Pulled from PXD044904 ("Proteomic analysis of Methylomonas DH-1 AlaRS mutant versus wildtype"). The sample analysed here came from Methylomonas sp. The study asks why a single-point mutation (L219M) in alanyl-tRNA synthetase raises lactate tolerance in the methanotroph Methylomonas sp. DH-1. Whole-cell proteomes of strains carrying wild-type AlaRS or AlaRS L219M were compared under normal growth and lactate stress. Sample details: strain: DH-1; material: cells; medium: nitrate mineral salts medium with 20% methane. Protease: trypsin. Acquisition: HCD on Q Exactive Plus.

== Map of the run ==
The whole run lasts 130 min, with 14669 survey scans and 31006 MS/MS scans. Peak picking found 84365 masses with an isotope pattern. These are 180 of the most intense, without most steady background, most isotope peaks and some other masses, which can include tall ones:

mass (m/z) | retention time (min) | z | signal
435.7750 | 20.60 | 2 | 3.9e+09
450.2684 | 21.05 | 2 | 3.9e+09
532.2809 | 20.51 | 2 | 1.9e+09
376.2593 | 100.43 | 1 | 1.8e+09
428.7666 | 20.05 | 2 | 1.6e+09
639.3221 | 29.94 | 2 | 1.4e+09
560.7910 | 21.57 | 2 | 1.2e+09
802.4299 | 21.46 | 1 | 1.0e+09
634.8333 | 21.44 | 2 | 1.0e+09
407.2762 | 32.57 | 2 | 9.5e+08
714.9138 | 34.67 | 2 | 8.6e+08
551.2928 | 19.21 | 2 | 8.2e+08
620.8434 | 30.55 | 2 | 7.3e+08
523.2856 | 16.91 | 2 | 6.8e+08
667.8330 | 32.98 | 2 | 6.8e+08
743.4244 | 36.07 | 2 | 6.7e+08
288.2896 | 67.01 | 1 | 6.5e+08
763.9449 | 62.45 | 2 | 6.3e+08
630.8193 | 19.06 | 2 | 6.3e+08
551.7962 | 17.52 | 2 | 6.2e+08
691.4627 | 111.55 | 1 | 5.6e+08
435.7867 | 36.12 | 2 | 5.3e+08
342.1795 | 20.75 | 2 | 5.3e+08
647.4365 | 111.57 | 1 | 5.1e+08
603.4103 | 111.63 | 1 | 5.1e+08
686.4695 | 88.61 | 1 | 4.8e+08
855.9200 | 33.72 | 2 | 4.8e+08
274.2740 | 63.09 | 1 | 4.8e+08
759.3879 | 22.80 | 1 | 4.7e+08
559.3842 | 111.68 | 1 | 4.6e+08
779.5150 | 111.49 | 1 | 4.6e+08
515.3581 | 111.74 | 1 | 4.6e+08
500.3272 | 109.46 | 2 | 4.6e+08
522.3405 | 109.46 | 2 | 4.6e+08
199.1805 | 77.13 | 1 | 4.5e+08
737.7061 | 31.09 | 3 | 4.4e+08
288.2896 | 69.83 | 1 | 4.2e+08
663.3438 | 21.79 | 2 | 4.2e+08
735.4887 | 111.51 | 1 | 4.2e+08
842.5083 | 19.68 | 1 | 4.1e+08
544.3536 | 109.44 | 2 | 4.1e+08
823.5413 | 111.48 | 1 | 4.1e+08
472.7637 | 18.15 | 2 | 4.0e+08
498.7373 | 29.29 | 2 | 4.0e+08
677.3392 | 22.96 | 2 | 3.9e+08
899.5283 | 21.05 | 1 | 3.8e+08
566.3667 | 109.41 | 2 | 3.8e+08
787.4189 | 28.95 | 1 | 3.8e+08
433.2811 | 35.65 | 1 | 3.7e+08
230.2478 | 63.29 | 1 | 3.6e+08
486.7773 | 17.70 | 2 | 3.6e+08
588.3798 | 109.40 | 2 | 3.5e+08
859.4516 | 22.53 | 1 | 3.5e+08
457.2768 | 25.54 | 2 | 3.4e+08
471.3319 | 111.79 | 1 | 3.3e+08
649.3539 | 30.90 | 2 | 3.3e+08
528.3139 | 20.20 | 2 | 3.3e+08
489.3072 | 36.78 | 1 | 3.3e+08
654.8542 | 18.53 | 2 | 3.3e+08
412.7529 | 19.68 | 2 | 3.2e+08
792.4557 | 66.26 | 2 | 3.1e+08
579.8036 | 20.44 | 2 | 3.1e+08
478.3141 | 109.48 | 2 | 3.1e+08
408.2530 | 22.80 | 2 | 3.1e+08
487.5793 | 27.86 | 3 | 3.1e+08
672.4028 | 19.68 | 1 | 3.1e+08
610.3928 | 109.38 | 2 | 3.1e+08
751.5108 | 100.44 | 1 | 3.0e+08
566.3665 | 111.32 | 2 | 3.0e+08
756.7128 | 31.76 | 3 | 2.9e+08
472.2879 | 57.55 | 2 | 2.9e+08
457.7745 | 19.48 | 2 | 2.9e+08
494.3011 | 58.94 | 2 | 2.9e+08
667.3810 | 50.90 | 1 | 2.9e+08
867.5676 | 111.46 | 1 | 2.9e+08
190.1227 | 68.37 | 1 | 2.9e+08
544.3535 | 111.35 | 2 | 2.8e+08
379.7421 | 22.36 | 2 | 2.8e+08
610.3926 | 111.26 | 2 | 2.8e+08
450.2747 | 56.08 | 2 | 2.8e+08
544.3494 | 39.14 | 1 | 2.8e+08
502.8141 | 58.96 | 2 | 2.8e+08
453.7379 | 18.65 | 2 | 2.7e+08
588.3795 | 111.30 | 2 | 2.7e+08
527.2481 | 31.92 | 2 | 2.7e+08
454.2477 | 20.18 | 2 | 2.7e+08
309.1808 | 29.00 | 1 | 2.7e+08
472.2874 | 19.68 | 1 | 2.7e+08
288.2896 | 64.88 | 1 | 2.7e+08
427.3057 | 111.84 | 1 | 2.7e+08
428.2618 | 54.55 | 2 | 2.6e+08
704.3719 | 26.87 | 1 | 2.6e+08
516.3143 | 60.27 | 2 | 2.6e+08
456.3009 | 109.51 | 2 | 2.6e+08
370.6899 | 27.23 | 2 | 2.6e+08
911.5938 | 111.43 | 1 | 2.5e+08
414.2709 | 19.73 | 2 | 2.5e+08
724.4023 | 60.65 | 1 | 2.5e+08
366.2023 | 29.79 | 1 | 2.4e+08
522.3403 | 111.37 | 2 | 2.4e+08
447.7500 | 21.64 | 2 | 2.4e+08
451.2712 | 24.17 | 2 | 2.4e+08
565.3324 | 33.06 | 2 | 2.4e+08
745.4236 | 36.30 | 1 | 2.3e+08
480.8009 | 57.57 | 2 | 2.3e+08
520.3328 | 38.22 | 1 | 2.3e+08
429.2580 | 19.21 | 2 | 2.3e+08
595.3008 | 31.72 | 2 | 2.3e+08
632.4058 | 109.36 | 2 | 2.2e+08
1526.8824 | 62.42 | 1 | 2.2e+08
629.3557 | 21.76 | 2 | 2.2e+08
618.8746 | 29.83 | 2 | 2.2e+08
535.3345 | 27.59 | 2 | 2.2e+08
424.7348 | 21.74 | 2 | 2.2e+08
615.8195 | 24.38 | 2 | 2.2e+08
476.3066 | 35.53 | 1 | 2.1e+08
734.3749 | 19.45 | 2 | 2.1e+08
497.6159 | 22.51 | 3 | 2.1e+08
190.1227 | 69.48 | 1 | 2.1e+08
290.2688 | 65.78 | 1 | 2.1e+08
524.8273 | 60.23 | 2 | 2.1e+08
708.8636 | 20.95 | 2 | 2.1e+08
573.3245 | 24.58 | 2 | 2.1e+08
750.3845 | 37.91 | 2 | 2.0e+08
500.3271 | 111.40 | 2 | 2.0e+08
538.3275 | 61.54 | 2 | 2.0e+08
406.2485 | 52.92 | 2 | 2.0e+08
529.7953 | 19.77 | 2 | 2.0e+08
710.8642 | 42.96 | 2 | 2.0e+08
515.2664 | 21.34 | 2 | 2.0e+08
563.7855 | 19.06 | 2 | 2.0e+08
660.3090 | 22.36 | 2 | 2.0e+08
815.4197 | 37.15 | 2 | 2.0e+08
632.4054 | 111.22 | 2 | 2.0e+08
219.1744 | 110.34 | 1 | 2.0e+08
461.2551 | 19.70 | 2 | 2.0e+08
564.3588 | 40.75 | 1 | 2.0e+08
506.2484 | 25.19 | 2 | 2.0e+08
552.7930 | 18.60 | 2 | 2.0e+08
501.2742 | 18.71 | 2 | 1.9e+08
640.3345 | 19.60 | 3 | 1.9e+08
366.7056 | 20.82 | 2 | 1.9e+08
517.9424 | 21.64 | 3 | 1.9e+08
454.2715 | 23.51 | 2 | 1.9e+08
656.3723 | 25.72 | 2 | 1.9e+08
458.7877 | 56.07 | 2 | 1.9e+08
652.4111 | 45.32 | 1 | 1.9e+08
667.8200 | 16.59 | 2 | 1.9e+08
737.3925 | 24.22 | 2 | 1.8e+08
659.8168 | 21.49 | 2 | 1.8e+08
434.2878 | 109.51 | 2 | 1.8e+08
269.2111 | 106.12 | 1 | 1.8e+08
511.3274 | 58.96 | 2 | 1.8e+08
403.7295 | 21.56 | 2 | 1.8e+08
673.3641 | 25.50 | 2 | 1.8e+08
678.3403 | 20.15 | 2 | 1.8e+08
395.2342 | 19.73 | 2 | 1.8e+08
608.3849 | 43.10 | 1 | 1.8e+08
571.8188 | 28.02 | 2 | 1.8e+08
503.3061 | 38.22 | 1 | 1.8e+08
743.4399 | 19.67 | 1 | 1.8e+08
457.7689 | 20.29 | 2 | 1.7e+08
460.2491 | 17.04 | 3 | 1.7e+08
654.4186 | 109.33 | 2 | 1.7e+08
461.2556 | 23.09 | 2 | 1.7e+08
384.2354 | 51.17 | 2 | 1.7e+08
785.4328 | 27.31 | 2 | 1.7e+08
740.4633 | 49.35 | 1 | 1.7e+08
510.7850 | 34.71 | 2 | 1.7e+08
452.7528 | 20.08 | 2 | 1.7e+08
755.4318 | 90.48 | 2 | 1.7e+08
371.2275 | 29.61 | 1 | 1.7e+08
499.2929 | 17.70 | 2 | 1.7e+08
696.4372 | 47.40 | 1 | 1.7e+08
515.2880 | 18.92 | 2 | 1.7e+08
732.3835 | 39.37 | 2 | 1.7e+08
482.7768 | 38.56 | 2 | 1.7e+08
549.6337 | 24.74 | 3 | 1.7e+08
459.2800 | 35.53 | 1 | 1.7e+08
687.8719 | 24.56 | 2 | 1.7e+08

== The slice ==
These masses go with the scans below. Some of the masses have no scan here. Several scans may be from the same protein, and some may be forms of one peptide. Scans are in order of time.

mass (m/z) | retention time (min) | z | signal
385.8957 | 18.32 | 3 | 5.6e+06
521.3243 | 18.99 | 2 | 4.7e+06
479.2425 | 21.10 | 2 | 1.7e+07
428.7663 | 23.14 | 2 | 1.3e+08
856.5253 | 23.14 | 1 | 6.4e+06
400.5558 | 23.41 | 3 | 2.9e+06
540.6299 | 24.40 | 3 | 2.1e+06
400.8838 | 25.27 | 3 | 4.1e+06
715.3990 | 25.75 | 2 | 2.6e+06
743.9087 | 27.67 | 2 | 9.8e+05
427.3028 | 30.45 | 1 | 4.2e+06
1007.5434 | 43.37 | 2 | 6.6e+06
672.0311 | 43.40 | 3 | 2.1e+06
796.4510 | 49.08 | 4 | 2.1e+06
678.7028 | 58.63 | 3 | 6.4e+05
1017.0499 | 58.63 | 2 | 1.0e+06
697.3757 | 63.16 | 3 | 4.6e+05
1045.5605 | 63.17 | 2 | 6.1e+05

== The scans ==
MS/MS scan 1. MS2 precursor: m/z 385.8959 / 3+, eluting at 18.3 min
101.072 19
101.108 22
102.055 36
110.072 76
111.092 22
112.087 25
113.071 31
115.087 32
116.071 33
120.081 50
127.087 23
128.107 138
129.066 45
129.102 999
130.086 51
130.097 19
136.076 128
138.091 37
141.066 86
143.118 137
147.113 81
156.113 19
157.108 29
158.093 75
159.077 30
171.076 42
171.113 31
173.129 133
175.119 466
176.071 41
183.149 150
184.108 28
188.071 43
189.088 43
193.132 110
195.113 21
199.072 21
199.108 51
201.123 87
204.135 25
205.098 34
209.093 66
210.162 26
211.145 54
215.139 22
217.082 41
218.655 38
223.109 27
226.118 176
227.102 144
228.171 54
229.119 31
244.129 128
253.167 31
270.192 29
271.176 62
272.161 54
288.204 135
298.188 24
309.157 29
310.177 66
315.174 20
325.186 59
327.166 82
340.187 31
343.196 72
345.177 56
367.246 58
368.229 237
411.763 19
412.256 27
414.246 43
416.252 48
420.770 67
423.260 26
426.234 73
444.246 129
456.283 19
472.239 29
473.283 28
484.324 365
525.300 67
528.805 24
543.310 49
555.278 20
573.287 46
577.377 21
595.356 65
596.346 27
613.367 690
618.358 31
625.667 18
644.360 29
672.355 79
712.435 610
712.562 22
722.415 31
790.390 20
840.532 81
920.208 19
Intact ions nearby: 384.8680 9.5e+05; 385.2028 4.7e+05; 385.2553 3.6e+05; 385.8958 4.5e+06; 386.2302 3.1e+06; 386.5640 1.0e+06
Fragment ions:
101.108: imm K
102.055: imm E
112.087: imm R-NH3
157.108: y1-H2O
158.093: y1-NH3
173.129: a2
175.119: y1
183.149: internal-PL-CO
189.088: internal-TD-CO
193.132: y3^2
199.072: internal-TD-H2O
201.123: b2
211.145: internal-PL
217.082: internal-TD
228.171: internal-KV
229.119: internal-VE
244.129: internal-DK
270.192: y2-H2O
271.176: y2-NH3
272.161: b5^2
288.204: y2
327.166: internal-TDK-H2O
343.196: internal-DKV
345.177: internal-TDK
367.246: y3-H2O
368.229: y3-NH3
411.763: y7-H2O^2
412.256: y7-NH3^2
416.252: a4
420.770: y7^2
426.234: b4-H2O
444.246: b4
456.283: internal-KVEV
472.239: internal-DKVE
484.324: y4
525.300: b5-H2O
528.805: y9^2
543.310: b5
595.356: y5-H2O
596.346: y5-NH3
613.367: y5
644.360: a6
672.355: b6
712.435: y6
840.532: y7
ID: VTDKVEVPLR - very high
Source protein: SH3b domain-containing protein (A1332_04660, A0A177LWJ9, Methylomonas methanica)

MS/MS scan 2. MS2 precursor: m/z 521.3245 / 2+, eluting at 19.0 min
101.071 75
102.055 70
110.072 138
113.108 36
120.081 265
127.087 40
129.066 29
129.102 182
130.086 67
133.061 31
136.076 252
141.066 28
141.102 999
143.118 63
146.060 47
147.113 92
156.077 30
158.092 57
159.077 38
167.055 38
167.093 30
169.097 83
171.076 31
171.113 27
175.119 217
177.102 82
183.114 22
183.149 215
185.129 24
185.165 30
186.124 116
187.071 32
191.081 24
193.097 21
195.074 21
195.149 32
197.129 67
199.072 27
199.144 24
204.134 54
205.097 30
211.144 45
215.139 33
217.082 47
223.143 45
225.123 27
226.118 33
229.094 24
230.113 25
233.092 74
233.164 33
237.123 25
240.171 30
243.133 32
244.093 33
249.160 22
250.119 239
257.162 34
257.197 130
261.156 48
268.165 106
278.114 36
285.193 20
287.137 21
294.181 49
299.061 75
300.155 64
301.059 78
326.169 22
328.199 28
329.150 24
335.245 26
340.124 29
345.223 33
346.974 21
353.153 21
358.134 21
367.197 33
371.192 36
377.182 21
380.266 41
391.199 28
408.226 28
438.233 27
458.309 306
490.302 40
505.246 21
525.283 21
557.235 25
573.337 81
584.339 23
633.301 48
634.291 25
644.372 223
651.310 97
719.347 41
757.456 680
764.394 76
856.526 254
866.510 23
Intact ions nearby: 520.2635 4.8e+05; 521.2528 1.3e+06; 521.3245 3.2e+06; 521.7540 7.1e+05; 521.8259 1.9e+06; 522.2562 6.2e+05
Fragment ions:
158.092: y1-NH3
175.119: y1
186.124: b1
257.162: y2-NH3
257.197: a2
268.165: b2-NH3
285.193: b2
300.155: internal-LAD
328.199: y3-NH3
345.223: y3
371.192: internal-ADLA
380.266: b3-H2O
458.309: y4
573.337: y5
584.339: b5
644.372: y6
757.456: y7
856.526: y8
ID: (+57.02)-KVLADLAVR - moderate; K(+57.02)VLADLAVR - very low
Same sequence; the site is what is uncertain.
Source protein: Large ribosomal subunit protein bL20 (rplT, A0A291IIV4, Methylomonas koyamae)

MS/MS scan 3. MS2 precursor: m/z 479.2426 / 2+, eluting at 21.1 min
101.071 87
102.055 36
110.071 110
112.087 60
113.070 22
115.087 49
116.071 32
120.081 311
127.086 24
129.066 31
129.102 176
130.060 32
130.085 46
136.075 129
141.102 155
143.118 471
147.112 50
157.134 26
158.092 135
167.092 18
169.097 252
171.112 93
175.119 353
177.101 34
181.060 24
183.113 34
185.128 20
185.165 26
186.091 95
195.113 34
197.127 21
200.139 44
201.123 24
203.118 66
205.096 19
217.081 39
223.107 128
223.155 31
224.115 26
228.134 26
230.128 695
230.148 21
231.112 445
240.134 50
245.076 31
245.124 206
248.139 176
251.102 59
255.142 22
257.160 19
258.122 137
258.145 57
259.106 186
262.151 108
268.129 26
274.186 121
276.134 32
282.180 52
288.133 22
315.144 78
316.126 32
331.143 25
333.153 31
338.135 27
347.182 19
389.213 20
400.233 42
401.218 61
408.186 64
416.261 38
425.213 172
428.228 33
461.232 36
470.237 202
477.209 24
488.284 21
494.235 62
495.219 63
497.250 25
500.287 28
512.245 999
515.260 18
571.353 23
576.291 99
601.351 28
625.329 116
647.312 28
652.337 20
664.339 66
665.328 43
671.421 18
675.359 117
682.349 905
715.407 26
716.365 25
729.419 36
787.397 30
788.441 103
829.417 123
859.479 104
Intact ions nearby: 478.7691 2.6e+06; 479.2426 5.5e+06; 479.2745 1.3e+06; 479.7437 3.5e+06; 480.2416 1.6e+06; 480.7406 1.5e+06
Fragment ions:
101.071: a1
112.087: imm R-NH3
120.081: imm F
136.075: imm Y
143.118: internal-GI-CO
158.092: y1-NH3
171.112: internal-GI
175.119: y1
177.101: internal-FG-CO
183.113: internal-IS-H2O
201.123: internal-IS
205.096: internal-FG
223.107: internal-SY-CO
240.134: internal-GIS-H2O
245.124: y2-NH3
248.139: a2
251.102: internal-SY
258.122: b2-H2O
258.145: internal-GIS
259.106: b2-NH3
262.151: y2
276.134: b2
315.144: b3-H2O
316.126: b3-NH3
333.153: b3
338.135: internal-SYS
408.186: y3-NH3
425.213: y3
428.228: b4-H2O
470.237: parent-H2O^2
494.235: y4-H2O
495.219: y4-NH3
512.245: y4
515.260: b5-H2O
625.329: y5
664.339: y6-H2O
665.328: y6-NH3
682.349: y6
829.417: y7
ID: QFGISYSR - very high
Source protein: Large ribosomal subunit protein bL20 (rplT, A0A291IIV4, Methylomonas koyamae)

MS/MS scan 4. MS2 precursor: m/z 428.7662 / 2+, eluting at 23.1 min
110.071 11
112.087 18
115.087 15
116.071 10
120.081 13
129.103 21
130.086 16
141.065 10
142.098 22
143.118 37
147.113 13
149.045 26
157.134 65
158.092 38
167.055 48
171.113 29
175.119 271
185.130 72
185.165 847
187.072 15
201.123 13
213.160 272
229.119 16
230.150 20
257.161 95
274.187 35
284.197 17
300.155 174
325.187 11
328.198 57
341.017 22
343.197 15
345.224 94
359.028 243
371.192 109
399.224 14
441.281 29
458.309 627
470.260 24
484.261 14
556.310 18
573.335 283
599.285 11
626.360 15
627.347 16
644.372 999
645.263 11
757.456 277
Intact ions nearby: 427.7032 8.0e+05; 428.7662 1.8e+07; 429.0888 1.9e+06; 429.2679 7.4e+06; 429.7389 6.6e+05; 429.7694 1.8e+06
Fragment ions:
112.087: imm R-NH3
143.118: internal-AV-CO
157.134: internal-LA-CO
158.092: y1-NH3
171.113: internal-AV
175.119: y1
185.130: internal-LA
185.165: a2
187.072: internal-AD
201.123: internal-DL-CO
213.160: b2
229.119: internal-DL
257.161: y2-NH3
274.187: y2
284.197: b3
300.155: internal-LAD
328.198: y3-NH3
345.224: y3
371.192: internal-ADLA
399.224: b4
441.281: y4-NH3
458.309: y4
556.310: y5-NH3
573.335: y5
626.360: y6-H2O
627.347: y6-NH3
644.372: y6
757.456: y7
ID: VLADLAVR - very high
Source protein: Large ribosomal subunit protein bL20 (rplT, A0A291IIV4, Methylomonas koyamae)

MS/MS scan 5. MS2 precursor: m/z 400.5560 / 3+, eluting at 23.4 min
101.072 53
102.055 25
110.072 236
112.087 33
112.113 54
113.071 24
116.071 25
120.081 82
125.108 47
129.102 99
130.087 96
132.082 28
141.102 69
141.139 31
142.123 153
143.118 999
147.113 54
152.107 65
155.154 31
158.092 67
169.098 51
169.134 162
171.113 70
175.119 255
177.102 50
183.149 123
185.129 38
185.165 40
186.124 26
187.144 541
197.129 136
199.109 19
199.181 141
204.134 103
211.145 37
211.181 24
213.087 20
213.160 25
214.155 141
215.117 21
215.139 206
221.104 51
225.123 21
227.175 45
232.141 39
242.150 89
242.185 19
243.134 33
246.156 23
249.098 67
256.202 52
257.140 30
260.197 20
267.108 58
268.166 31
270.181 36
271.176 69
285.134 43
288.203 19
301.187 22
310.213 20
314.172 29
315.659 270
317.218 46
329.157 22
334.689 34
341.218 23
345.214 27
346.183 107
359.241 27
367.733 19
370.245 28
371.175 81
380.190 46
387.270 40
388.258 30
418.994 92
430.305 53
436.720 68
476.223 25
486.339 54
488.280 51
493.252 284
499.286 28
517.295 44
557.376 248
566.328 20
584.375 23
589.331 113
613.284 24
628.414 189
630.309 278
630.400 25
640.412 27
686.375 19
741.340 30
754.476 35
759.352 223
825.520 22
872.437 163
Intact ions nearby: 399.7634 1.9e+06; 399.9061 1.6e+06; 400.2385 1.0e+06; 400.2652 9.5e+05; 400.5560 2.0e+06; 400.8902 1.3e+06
Fragment ions:
102.055: imm E
110.072: imm H
112.087: imm R-NH3
120.081: imm F
158.092: y1-NH3
175.119: y1
187.144: a2
197.129: b2-H2O
215.117: y2-NH3
215.139: b2
232.141: y2
310.213: b3-H2O
315.659: y5^2
329.157: y3-NH3
346.183: y3
371.175: y6-H2O^2
380.190: internal-LEH
436.720: y7^2
476.223: y4-NH3
493.252: y4
613.284: y5-NH3
630.309: y5
741.340: y6-H2O
759.352: y6
872.437: y7
ID: LTILEHFNGR - very high
Source protein: Uncharacterized protein (A1356_21885, A0AA91DHS3, Methylomonas koyamae)

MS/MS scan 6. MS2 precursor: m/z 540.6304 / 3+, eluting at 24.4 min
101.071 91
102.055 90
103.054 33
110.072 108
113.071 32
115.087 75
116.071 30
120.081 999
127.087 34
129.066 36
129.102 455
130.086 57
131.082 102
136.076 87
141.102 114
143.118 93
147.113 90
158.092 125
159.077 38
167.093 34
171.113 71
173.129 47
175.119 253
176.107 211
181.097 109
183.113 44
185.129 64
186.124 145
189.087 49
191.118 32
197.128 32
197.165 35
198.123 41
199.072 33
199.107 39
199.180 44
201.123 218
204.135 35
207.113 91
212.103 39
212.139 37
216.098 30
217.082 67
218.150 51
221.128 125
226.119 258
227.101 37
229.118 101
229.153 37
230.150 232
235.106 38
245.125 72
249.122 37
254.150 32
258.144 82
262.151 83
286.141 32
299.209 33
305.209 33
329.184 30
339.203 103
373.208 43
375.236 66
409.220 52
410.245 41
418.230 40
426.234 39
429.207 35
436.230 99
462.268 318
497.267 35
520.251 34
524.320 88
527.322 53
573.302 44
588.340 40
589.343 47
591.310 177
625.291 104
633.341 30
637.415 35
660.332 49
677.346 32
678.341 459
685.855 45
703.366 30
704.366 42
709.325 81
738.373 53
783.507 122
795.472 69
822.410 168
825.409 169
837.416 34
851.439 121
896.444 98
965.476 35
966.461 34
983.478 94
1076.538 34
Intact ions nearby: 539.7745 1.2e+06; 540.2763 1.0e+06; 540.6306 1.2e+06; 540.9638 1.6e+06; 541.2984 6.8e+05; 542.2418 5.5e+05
Fragment ions:
101.071: imm Q
102.055: imm E
120.081: imm F
141.102: b3-H2O^2
143.118: a2
158.092: y1-NH3
171.113: b2
175.119: y1
245.125: y2-NH3
254.150: b5-NH3^2
262.151: y2
299.209: b3
329.184: internal-QIS
339.203: internal-PQI
375.236: y3
426.234: internal-PQIS
462.268: y4
524.320: b5
573.302: y5-H2O
591.310: y5
660.332: y6-H2O
678.341: y6
795.472: b8
825.409: y7
896.444: y8
965.476: y9-H2O
966.461: y9-NH3
983.478: y9
ID: LGKPQISAFSESLSR - very high
Source protein: Lipoprotein (A1356_14970, A0AA91I4N8, Methylomonas koyamae)

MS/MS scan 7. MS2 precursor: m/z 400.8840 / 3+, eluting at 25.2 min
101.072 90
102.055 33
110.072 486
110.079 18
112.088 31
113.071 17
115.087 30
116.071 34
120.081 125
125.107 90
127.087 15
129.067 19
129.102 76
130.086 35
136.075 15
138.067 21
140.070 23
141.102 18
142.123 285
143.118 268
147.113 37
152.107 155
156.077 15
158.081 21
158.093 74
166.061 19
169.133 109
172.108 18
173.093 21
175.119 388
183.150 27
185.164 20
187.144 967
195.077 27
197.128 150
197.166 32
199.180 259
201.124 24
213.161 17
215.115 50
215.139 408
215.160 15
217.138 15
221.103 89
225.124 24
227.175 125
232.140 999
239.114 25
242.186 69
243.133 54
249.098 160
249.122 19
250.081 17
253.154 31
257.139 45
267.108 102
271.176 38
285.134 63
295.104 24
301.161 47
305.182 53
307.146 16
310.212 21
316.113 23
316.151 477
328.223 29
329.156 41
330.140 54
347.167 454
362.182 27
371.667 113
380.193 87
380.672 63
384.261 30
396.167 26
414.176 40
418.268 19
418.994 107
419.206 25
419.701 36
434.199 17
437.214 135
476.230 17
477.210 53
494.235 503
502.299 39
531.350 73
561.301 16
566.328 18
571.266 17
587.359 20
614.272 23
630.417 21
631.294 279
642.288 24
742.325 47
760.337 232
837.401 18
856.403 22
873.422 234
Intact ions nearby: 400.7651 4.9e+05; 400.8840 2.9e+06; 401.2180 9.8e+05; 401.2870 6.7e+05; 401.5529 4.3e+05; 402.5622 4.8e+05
Compared with scan 5, the neutral mass is about 0.98 Da heavier. Recurring here: that scan's b2, y1 and y2. Shifted by that mass, divided by the ion's charge: that scan's y3 to 347.167, y4 to 494.235, y5 to 631.294, y5^2 to 316.151, y6 to 760.337.
Fragment ions:
102.055: imm E
110.072: imm H
112.088: imm R-NH3
120.081: imm F
158.093: y1-NH3
175.119: y1
187.144: a2
197.128: b2-H2O
199.180: internal-IL-CO
215.115: y2-NH3
215.139: b2
225.124: internal-LE-H2O
227.175: internal-IL
232.140: y2
239.114: internal-EH-CO
243.133: internal-LE
249.098: internal-EH-H2O
257.139: internal-HF-CO
267.108: internal-EH
285.134: internal-HF
310.212: b3-H2O
316.151: y5^2
328.223: b3
329.156: y3-H2O
330.140: y3-NH3
347.167: y3
362.182: internal-LEH-H2O
371.667: y6-H2O^2
380.193: internal-LEH
380.672: y6^2
396.167: internal-EHF-H2O
414.176: internal-EHF
437.214: y7^2
477.210: y4-NH3
494.235: y4
614.272: y5-NH3
631.294: y5
742.325: y6-H2O
760.337: y6
873.422: y7
ID: LTILEHFN(+0.98)GR - very high
Source protein: Uncharacterized protein (A1356_21885, A0AA91DHS3, Methylomonas koyamae)

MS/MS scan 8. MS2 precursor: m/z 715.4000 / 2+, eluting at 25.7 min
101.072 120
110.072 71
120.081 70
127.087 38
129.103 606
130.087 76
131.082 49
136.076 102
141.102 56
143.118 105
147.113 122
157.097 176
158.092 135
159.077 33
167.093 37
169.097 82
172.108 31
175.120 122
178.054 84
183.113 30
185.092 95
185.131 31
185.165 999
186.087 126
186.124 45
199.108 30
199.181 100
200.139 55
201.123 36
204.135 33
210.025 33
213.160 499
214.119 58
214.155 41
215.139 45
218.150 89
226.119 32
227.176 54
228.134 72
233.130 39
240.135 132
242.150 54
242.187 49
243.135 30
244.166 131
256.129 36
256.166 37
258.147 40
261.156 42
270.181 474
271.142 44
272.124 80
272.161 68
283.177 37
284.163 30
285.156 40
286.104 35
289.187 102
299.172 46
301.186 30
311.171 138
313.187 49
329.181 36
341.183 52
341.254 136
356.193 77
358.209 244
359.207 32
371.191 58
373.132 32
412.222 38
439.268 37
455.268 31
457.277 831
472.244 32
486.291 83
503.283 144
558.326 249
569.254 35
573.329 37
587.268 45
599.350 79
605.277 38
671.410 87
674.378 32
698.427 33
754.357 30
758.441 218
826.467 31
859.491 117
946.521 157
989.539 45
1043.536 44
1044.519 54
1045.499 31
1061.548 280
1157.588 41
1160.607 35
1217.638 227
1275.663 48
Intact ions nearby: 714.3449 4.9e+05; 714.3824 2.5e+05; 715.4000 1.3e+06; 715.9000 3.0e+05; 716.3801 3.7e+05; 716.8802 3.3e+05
Fragment ions:
129.103: y1-H2O
130.087: y1-NH3
141.102: internal-PA-CO
147.113: y1
157.097: internal-VG
169.097: internal-PA
185.165: a2
199.108: internal-TP
200.139: y2-H2O
201.123: y2-NH3
213.160: b2
214.119: internal-AAA
215.139: internal-LT
218.150: y2
240.135: internal-PAA
242.187: a3
256.166: internal-VGV
270.181: b3
272.124: internal-GVD
272.161: y3-NH3
289.187: y3
311.171: internal-PAAA
341.183: internal-TPAA
371.191: internal-VGVD
457.277: y5
558.326: y6
671.410: y7
758.441: y8
859.491: y9
946.521: y10
1043.536: y11-H2O
1044.519: y11-NH3
1061.548: y11
1160.607: y12
1217.638: y13
ID: LVGVDSTSLTPAAAK - very high
Source protein: ABC transporter substrate-binding protein (A1356_06770, A0AA91DEP5, Methylomonas koyamae)

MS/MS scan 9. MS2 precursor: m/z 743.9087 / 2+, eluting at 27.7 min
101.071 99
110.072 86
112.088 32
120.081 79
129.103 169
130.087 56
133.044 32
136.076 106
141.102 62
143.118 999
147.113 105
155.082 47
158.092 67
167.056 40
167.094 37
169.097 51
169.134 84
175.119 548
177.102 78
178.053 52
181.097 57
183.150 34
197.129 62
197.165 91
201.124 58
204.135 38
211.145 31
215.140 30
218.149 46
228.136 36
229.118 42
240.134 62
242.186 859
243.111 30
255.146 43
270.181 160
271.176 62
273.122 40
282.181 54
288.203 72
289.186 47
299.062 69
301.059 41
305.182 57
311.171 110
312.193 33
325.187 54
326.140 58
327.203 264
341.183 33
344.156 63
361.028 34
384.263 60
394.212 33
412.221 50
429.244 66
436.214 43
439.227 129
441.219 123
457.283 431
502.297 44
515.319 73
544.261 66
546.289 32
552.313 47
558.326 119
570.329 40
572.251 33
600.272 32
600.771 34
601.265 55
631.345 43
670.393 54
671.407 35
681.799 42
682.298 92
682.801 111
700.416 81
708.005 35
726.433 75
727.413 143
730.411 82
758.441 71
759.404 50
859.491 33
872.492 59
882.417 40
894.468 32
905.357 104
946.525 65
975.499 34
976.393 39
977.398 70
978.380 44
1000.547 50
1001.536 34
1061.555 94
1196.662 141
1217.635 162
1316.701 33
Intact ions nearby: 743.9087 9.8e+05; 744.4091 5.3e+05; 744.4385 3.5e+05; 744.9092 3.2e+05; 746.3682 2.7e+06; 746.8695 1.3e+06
Against scan 8, the neutral mass is about 57.02 Da heavier. Shared peaks include scan 8's y5, y6, y7, y8, y9, y10, y11 and y13. Moved by the same mass: that scan's b2 to 270.181, b3 to 327.203.
Fragment ions:
129.103: y1-H2O
130.087: y1-NH3
141.102: internal-PA-CO
143.118: a1
147.113: y1
169.097: internal-PA
197.129: internal-LT-H2O
201.124: y2-NH3
215.140: internal-LT
218.149: y2
240.134: internal-PAA
242.186: a2
270.181: b2
271.176: y3-H2O
289.186: y3
311.171: internal-PAAA
312.193: internal-LTP
327.203: b3
341.183: internal-TPAA
457.283: y5
558.326: y6
671.407: y7
758.441: y8
859.491: y9
946.525: y10
1061.555: y11
1217.635: y13
1316.701: y14
ID: (+57.02)-LVGVDSTSLTPAAAK - high
Source protein: ABC transporter substrate-binding protein (A1356_06770, A0AA91DEP5, Methylomonas koyamae)

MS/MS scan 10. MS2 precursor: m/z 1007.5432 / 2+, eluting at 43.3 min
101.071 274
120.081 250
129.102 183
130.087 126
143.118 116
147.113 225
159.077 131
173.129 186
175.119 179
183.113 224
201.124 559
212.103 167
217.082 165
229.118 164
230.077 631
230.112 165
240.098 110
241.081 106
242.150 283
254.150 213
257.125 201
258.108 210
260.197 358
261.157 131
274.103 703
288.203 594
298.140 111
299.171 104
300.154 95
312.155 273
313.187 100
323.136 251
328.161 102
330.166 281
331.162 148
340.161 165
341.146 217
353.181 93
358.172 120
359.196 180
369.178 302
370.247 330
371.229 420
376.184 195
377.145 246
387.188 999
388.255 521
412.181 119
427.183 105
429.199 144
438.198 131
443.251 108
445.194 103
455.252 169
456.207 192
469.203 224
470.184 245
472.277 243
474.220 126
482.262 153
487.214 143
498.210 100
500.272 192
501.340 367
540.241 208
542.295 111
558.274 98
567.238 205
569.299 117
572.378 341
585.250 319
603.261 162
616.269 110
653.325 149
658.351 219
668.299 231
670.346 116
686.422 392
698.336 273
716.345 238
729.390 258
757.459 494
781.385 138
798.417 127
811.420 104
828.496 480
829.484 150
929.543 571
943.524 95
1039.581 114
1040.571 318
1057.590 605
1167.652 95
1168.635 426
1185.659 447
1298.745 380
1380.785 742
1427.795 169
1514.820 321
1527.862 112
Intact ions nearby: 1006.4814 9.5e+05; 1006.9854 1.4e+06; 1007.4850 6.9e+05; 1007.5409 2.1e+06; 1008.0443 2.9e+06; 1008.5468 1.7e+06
Fragment ions:
101.071: imm Q
129.102: y1-H2O
130.087: y1-NH3
147.113: y1
159.077: internal-SA
173.129: a2
183.113: b2-H2O
201.124: b2
212.103: internal-QT-H2O
217.082: internal-SE
229.118: internal-DL
230.112: internal-QT
242.150: internal-LQ
254.150: b3-H2O
257.125: internal-QQ
260.197: y2
274.103: internal-SAD
299.171: internal-NAI
300.154: internal-ADL
312.155: internal-LSE-H2O
313.187: internal-AIQ
328.161: internal-AANA
330.166: internal-LSE
340.161: internal-QQT-H2O
358.172: internal-QQT
359.196: a4
369.178: b4-H2O
370.247: y3-H2O
371.229: y3-NH3
387.188: b4
388.255: y3
443.251: internal-LSEL
445.194: internal-DLSE
472.277: a5
482.262: b5-H2O
500.272: b5
501.340: y4
569.299: b6-H2O
572.378: y5
686.422: y6
698.336: b7-H2O
716.345: b7
757.459: y7
811.420: b8-H2O
828.496: y8
929.543: y9
1040.571: y10-NH3
1167.652: y11-H2O
1168.635: y11-NH3
1185.659: y11
1298.745: y12
1427.795: y13
1514.820: y14
ID: LSADLSELQQTAANAIQLK - very high
Source protein: SH3b domain-containing protein (A1332_04660, A0A177LWJ9, Methylomonas methanica)

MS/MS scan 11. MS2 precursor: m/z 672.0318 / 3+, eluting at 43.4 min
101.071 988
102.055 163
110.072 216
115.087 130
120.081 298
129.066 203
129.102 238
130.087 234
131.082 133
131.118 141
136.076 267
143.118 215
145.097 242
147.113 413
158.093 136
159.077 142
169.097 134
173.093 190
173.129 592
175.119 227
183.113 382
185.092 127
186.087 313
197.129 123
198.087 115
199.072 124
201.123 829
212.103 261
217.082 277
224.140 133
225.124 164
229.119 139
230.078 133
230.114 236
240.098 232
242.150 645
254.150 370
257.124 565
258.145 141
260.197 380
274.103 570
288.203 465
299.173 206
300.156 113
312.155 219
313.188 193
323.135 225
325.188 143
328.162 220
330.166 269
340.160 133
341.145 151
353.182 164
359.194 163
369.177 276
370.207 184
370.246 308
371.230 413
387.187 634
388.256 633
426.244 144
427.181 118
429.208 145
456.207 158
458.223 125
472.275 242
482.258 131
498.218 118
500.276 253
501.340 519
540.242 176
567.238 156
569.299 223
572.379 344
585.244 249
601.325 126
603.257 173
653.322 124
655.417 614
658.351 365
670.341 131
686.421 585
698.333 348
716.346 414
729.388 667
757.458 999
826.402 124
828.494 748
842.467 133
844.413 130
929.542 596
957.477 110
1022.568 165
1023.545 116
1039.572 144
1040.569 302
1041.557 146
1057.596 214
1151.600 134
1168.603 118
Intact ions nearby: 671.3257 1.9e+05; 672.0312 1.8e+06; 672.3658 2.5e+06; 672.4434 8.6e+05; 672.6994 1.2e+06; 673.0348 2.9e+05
Same neutral mass as scan 10, at another charge and at about the same time. Shared peaks include scan 10's y2, y3, y4, y5, y6, y7, y8 and y9.
Fragment ions:
101.071: imm Q
102.055: imm E
129.102: y1-H2O
130.087: y1-NH3
131.082: internal-SA-CO
145.097: internal-TA-CO
147.113: y1
158.093: internal-AN-CO
159.077: internal-SA
173.093: internal-TA
173.129: a2
183.113: b2-H2O
186.087: internal-AN
199.072: internal-SE-H2O
201.123: b2
212.103: internal-QT-H2O
217.082: internal-SE
229.119: internal-DL
230.114: internal-QT
242.150: internal-LQ
254.150: b3-H2O
257.124: internal-QQ
260.197: y2
274.103: internal-SAD
299.173: internal-NAI
300.156: internal-ADL
312.155: internal-LSE-H2O
313.188: internal-AIQ
328.162: internal-AANA
330.166: internal-LSE
359.194: a4
369.177: b4-H2O
370.207: internal-LQQ
370.246: y3-H2O
371.230: y3-NH3
387.187: b4
388.256: y3
429.208: internal-QQTA
458.223: internal-SELQ
472.275: a5
482.258: b5-H2O
500.276: b5
501.340: y4
572.379: y5
686.421: y6
698.333: b7-H2O
716.346: b7
757.458: y7
828.494: y8
929.542: y9
1040.569: y10-NH3
1057.596: y10
ID: LSADLSELQQTAANAIQLK - very high
Source protein: SH3b domain-containing protein (A1332_04660, A0A177LWJ9, Methylomonas methanica)

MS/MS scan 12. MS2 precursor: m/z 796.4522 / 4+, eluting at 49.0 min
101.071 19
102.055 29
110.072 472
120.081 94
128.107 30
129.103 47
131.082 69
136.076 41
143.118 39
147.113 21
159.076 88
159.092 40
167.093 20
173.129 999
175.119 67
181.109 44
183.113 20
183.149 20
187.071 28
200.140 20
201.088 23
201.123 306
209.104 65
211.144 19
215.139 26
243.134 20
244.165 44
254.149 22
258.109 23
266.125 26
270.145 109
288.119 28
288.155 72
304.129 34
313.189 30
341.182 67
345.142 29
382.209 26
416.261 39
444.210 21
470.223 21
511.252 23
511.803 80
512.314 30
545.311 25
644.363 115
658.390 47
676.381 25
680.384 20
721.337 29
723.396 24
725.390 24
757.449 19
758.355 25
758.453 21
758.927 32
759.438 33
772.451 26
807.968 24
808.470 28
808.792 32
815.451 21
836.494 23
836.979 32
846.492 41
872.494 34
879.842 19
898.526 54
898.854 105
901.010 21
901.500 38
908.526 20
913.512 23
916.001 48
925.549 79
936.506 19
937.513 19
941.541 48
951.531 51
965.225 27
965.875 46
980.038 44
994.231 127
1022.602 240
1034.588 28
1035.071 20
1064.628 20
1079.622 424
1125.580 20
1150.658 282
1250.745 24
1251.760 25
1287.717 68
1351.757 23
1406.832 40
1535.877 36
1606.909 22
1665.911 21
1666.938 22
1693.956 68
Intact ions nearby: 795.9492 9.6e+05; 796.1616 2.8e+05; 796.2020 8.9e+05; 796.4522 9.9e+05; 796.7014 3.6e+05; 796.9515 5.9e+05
Fragment ions:
101.071: imm Q
102.055: imm E
110.072: imm H
131.082: internal-SA-CO
159.076: internal-SA
173.129: a2
175.119: y1
181.109: internal-AH-CO
183.113: b2-H2O
187.071: internal-EG
201.088: internal-AE
201.123: b2
209.104: internal-AH
215.139: internal-LE-CO
243.134: internal-LE
258.109: internal-EQ
266.125: internal-HAG
270.145: b3-H2O
288.119: internal-SAE
288.155: b3
341.182: b4-H2O
345.142: internal-SAEG
416.261: y3
470.223: b5-H2O
511.803: y9^2
545.311: y4
644.363: y12^2
658.390: y5
723.396: y14^2
757.449: y6
758.453: y6+i
815.451: y16^2
846.492: y24^3
898.526: y26^3
898.854: y26^3+i
908.526: y8-NH3
925.549: y8
941.541: y27^3
965.225: y28^3
994.231: y29^3
1022.602: y9
1034.588: y20^2
1079.622: y10
1150.658: y11
1287.717: y12
ID: SLSAEGVLSLRPDLLLASAHAGPPAVLEQLR at M+2 - very high
Source protein: ABC transporter substrate-binding protein (A1356_06770, A0AA91DEP5, Methylomonas koyamae)

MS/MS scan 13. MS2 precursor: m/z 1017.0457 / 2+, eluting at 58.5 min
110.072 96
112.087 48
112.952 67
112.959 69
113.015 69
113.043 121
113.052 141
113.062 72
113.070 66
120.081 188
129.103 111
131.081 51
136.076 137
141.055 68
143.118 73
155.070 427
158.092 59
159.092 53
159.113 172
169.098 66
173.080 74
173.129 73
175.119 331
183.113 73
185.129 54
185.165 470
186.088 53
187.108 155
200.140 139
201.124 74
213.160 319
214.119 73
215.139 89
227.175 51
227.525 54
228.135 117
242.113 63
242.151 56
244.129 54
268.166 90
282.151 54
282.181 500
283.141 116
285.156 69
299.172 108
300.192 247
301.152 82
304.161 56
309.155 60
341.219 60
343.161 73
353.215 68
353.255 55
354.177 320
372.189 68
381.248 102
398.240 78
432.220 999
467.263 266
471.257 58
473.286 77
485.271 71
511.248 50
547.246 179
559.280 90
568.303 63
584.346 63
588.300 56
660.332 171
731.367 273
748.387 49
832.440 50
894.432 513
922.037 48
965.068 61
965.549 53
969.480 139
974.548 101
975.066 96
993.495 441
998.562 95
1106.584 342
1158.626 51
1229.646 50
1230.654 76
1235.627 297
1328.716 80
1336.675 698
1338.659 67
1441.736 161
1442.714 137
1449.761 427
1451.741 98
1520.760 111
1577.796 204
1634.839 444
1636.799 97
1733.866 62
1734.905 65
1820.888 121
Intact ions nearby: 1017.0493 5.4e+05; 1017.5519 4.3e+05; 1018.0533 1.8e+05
Fragment ions:
112.087: imm R-NH3
136.076: imm Y
158.092: y1-NH3
159.113: internal-VS-CO
169.098: internal-VS-H2O
175.119: y1
185.129: internal-AL
185.165: a2
186.088: internal-GGA
187.108: internal-VS
213.160: b2
214.119: internal-VGG
215.139: internal-LT
242.151: internal-GAL
244.129: internal-SVG
282.181: b3-H2O
285.156: internal-VGGA
299.172: internal-GGAL
300.192: b3
301.152: internal-SVGG
304.161: y2
381.248: b4-H2O
432.220: y4
547.246: y5
584.346: b7
660.332: y6
731.367: y7
894.432: y8
993.495: y9
1106.584: y10
1235.627: y11
1336.675: y12
1449.761: y13
1634.839: y16
ID: IVSVGGALTEIVYALDGAER - very high
Source protein: ABC transporter substrate-binding protein (A1356_06770, A0AA91DEP5, Methylomonas koyamae)

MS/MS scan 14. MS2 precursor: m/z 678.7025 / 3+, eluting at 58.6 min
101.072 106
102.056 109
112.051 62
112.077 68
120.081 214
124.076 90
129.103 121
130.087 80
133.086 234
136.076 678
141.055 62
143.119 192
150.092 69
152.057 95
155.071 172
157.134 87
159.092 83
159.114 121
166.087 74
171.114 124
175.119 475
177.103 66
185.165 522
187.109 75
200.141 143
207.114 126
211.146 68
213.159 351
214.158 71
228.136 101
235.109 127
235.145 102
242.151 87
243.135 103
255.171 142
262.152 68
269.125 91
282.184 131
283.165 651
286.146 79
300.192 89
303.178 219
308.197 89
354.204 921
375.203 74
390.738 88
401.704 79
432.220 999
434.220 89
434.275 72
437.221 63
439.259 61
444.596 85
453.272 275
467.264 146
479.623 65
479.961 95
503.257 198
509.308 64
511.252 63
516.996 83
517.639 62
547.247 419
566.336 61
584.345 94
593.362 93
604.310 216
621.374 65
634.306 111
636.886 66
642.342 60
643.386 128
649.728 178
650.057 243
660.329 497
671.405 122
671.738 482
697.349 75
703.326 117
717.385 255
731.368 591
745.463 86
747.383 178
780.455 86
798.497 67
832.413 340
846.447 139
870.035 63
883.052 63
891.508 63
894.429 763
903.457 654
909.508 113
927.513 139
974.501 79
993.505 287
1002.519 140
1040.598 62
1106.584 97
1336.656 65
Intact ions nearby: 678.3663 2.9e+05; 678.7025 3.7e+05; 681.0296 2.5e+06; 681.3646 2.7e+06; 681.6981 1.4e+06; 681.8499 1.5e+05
Fragment ions:
102.056: imm E
136.076: imm Y
175.119: y1
185.165: a2
213.159: b2
242.151: internal-GAL
282.184: b3-H2O
300.192: b3
432.220: y4
547.247: y5
584.345: b7
660.329: y6
731.368: y7
780.455: b9-H2O
894.429: y8
909.508: b10-H2O
927.513: b10
993.505: y9
1040.598: b11
1106.584: y10
ID: IVSVGGALTEIVYALDGAER at M+1 - very high
Source protein: ABC transporter substrate-binding protein (A1356_06770, A0AA91DEP5, Methylomonas koyamae)

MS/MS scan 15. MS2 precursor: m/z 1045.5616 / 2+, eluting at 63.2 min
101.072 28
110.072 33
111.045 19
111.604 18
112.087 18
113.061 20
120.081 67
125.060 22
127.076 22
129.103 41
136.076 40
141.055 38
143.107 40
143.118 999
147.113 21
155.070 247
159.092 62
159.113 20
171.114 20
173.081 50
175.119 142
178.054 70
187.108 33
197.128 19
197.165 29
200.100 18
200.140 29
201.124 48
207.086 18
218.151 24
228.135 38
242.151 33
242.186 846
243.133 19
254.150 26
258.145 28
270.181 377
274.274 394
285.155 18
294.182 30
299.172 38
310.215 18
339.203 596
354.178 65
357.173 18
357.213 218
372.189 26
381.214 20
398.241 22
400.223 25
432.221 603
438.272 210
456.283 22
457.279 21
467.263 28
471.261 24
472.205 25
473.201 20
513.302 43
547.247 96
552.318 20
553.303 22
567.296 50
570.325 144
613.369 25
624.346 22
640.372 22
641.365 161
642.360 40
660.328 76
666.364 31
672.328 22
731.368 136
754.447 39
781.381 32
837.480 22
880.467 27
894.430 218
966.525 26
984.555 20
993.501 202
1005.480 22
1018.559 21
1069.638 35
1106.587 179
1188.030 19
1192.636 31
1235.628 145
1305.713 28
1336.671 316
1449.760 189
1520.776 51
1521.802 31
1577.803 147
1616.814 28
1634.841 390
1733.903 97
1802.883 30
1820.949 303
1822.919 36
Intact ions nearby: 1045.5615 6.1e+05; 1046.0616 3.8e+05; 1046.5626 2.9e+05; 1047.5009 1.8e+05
Relative to scan 13, the neutral mass is about 57.03 Da heavier. Shared peaks include scan 13's y7, y8, y9, y10, y11, y12, y13 and y16. Moved by the same mass: that scan's b7 to 641.365.
Fragment ions:
112.087: imm R-NH3
136.076: imm Y
143.118: a1
159.113: internal-VS-CO
171.114: b1
175.119: y1
187.108: internal-VS
242.151: internal-GAL
242.186: a2
243.133: internal-EI
270.181: b2
285.155: internal-VGGA
299.172: internal-GGAL
339.203: b3-H2O
357.213: b3
432.221: y4
438.272: b4-H2O
456.283: b4
513.302: b5
547.247: y5
552.318: b6-H2O
570.325: b6
613.369: a7
641.365: b7
660.328: y6
731.368: y7
754.447: b8
837.480: b9-H2O
894.430: y8
966.525: b10-H2O
993.501: y9
1106.587: y10
1235.628: y11
1336.671: y12
1449.760: y13
1577.803: y15
1616.814: y16-H2O
1634.841: y16
1733.903: y17
1820.949: y18
ID: (+57.02)-IVSVGGALTEIVYALDGAER - high
Source protein: ABC transporter substrate-binding protein (A1356_06770, A0AA91DEP5, Methylomonas koyamae)

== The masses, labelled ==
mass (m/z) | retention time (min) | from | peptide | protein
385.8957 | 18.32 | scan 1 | VTDKVEVPLR | SH3b domain-containing protein (A0A177LWJ9)
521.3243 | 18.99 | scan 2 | (+57.02)-KVLADLAVR (site uncertain) | rplT
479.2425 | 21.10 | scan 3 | QFGISYSR | rplT
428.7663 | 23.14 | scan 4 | VLADLAVR | rplT
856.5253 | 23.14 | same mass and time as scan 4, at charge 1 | VLADLAVR | rplT
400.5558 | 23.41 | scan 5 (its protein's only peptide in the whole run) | LTILEHFNGR | Uncharacterized protein (A0AA91DHS3) (rests on one peptide)
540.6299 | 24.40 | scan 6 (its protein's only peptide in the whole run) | LGKPQISAFSESLSR | Lipoprotein (A0AA91I4N8) (rests on one peptide)
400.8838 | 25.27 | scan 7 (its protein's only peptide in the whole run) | LTILEHFN(+0.98)GR | Uncharacterized protein (A0AA91DHS3) (rests on one peptide)
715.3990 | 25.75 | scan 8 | LVGVDSTSLTPAAAK | ABC transporter substrate-binding protein (A0AA91DEP5)
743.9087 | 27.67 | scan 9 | (+57.02)-LVGVDSTSLTPAAAK | ABC transporter substrate-binding protein (A0AA91DEP5)
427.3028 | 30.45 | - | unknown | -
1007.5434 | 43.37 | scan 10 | LSADLSELQQTAANAIQLK | SH3b domain-containing protein (A0A177LWJ9)
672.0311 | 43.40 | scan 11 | LSADLSELQQTAANAIQLK | SH3b domain-containing protein (A0A177LWJ9)
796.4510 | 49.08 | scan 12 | SLSAEGVLSLRPDLLLASAHAGPPAVLEQLR at M+2 | ABC transporter substrate-binding protein (A0AA91DEP5)
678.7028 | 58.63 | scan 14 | IVSVGGALTEIVYALDGAER at M+1 | ABC transporter substrate-binding protein (A0AA91DEP5)
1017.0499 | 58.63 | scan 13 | IVSVGGALTEIVYALDGAER | ABC transporter substrate-binding protein (A0AA91DEP5)
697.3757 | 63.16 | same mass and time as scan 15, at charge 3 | (+57.02)-IVSVGGALTEIVYALDGAER | ABC transporter substrate-binding protein (A0AA91DEP5)
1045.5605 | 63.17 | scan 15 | (+57.02)-IVSVGGALTEIVYALDGAER | ABC transporter substrate-binding protein (A0AA91DEP5)

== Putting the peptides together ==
- Scans 1, 10 and 11: 2 peptides of SH3b domain-containing protein (A1332_04660, A0A177LWJ9, Methylomonas methanica). These scans cover residues 7-16 and 108-126 of its 194 residues.
- Scans 2, 3 and 4: 3 peptides of Large ribosomal subunit protein bL20 (rplT, A0A291IIV4, Methylomonas koyamae). These scans cover residues 71-78 and 93-101 of its 120 residues.
- Scans 8, 9, 12, 13, 14 and 15: 3 peptides of ABC transporter substrate-binding protein (A1356_06770, A0AA91DEP5, Methylomonas koyamae). These scans cover residues 36-70 and 80-110 of its 300 residues.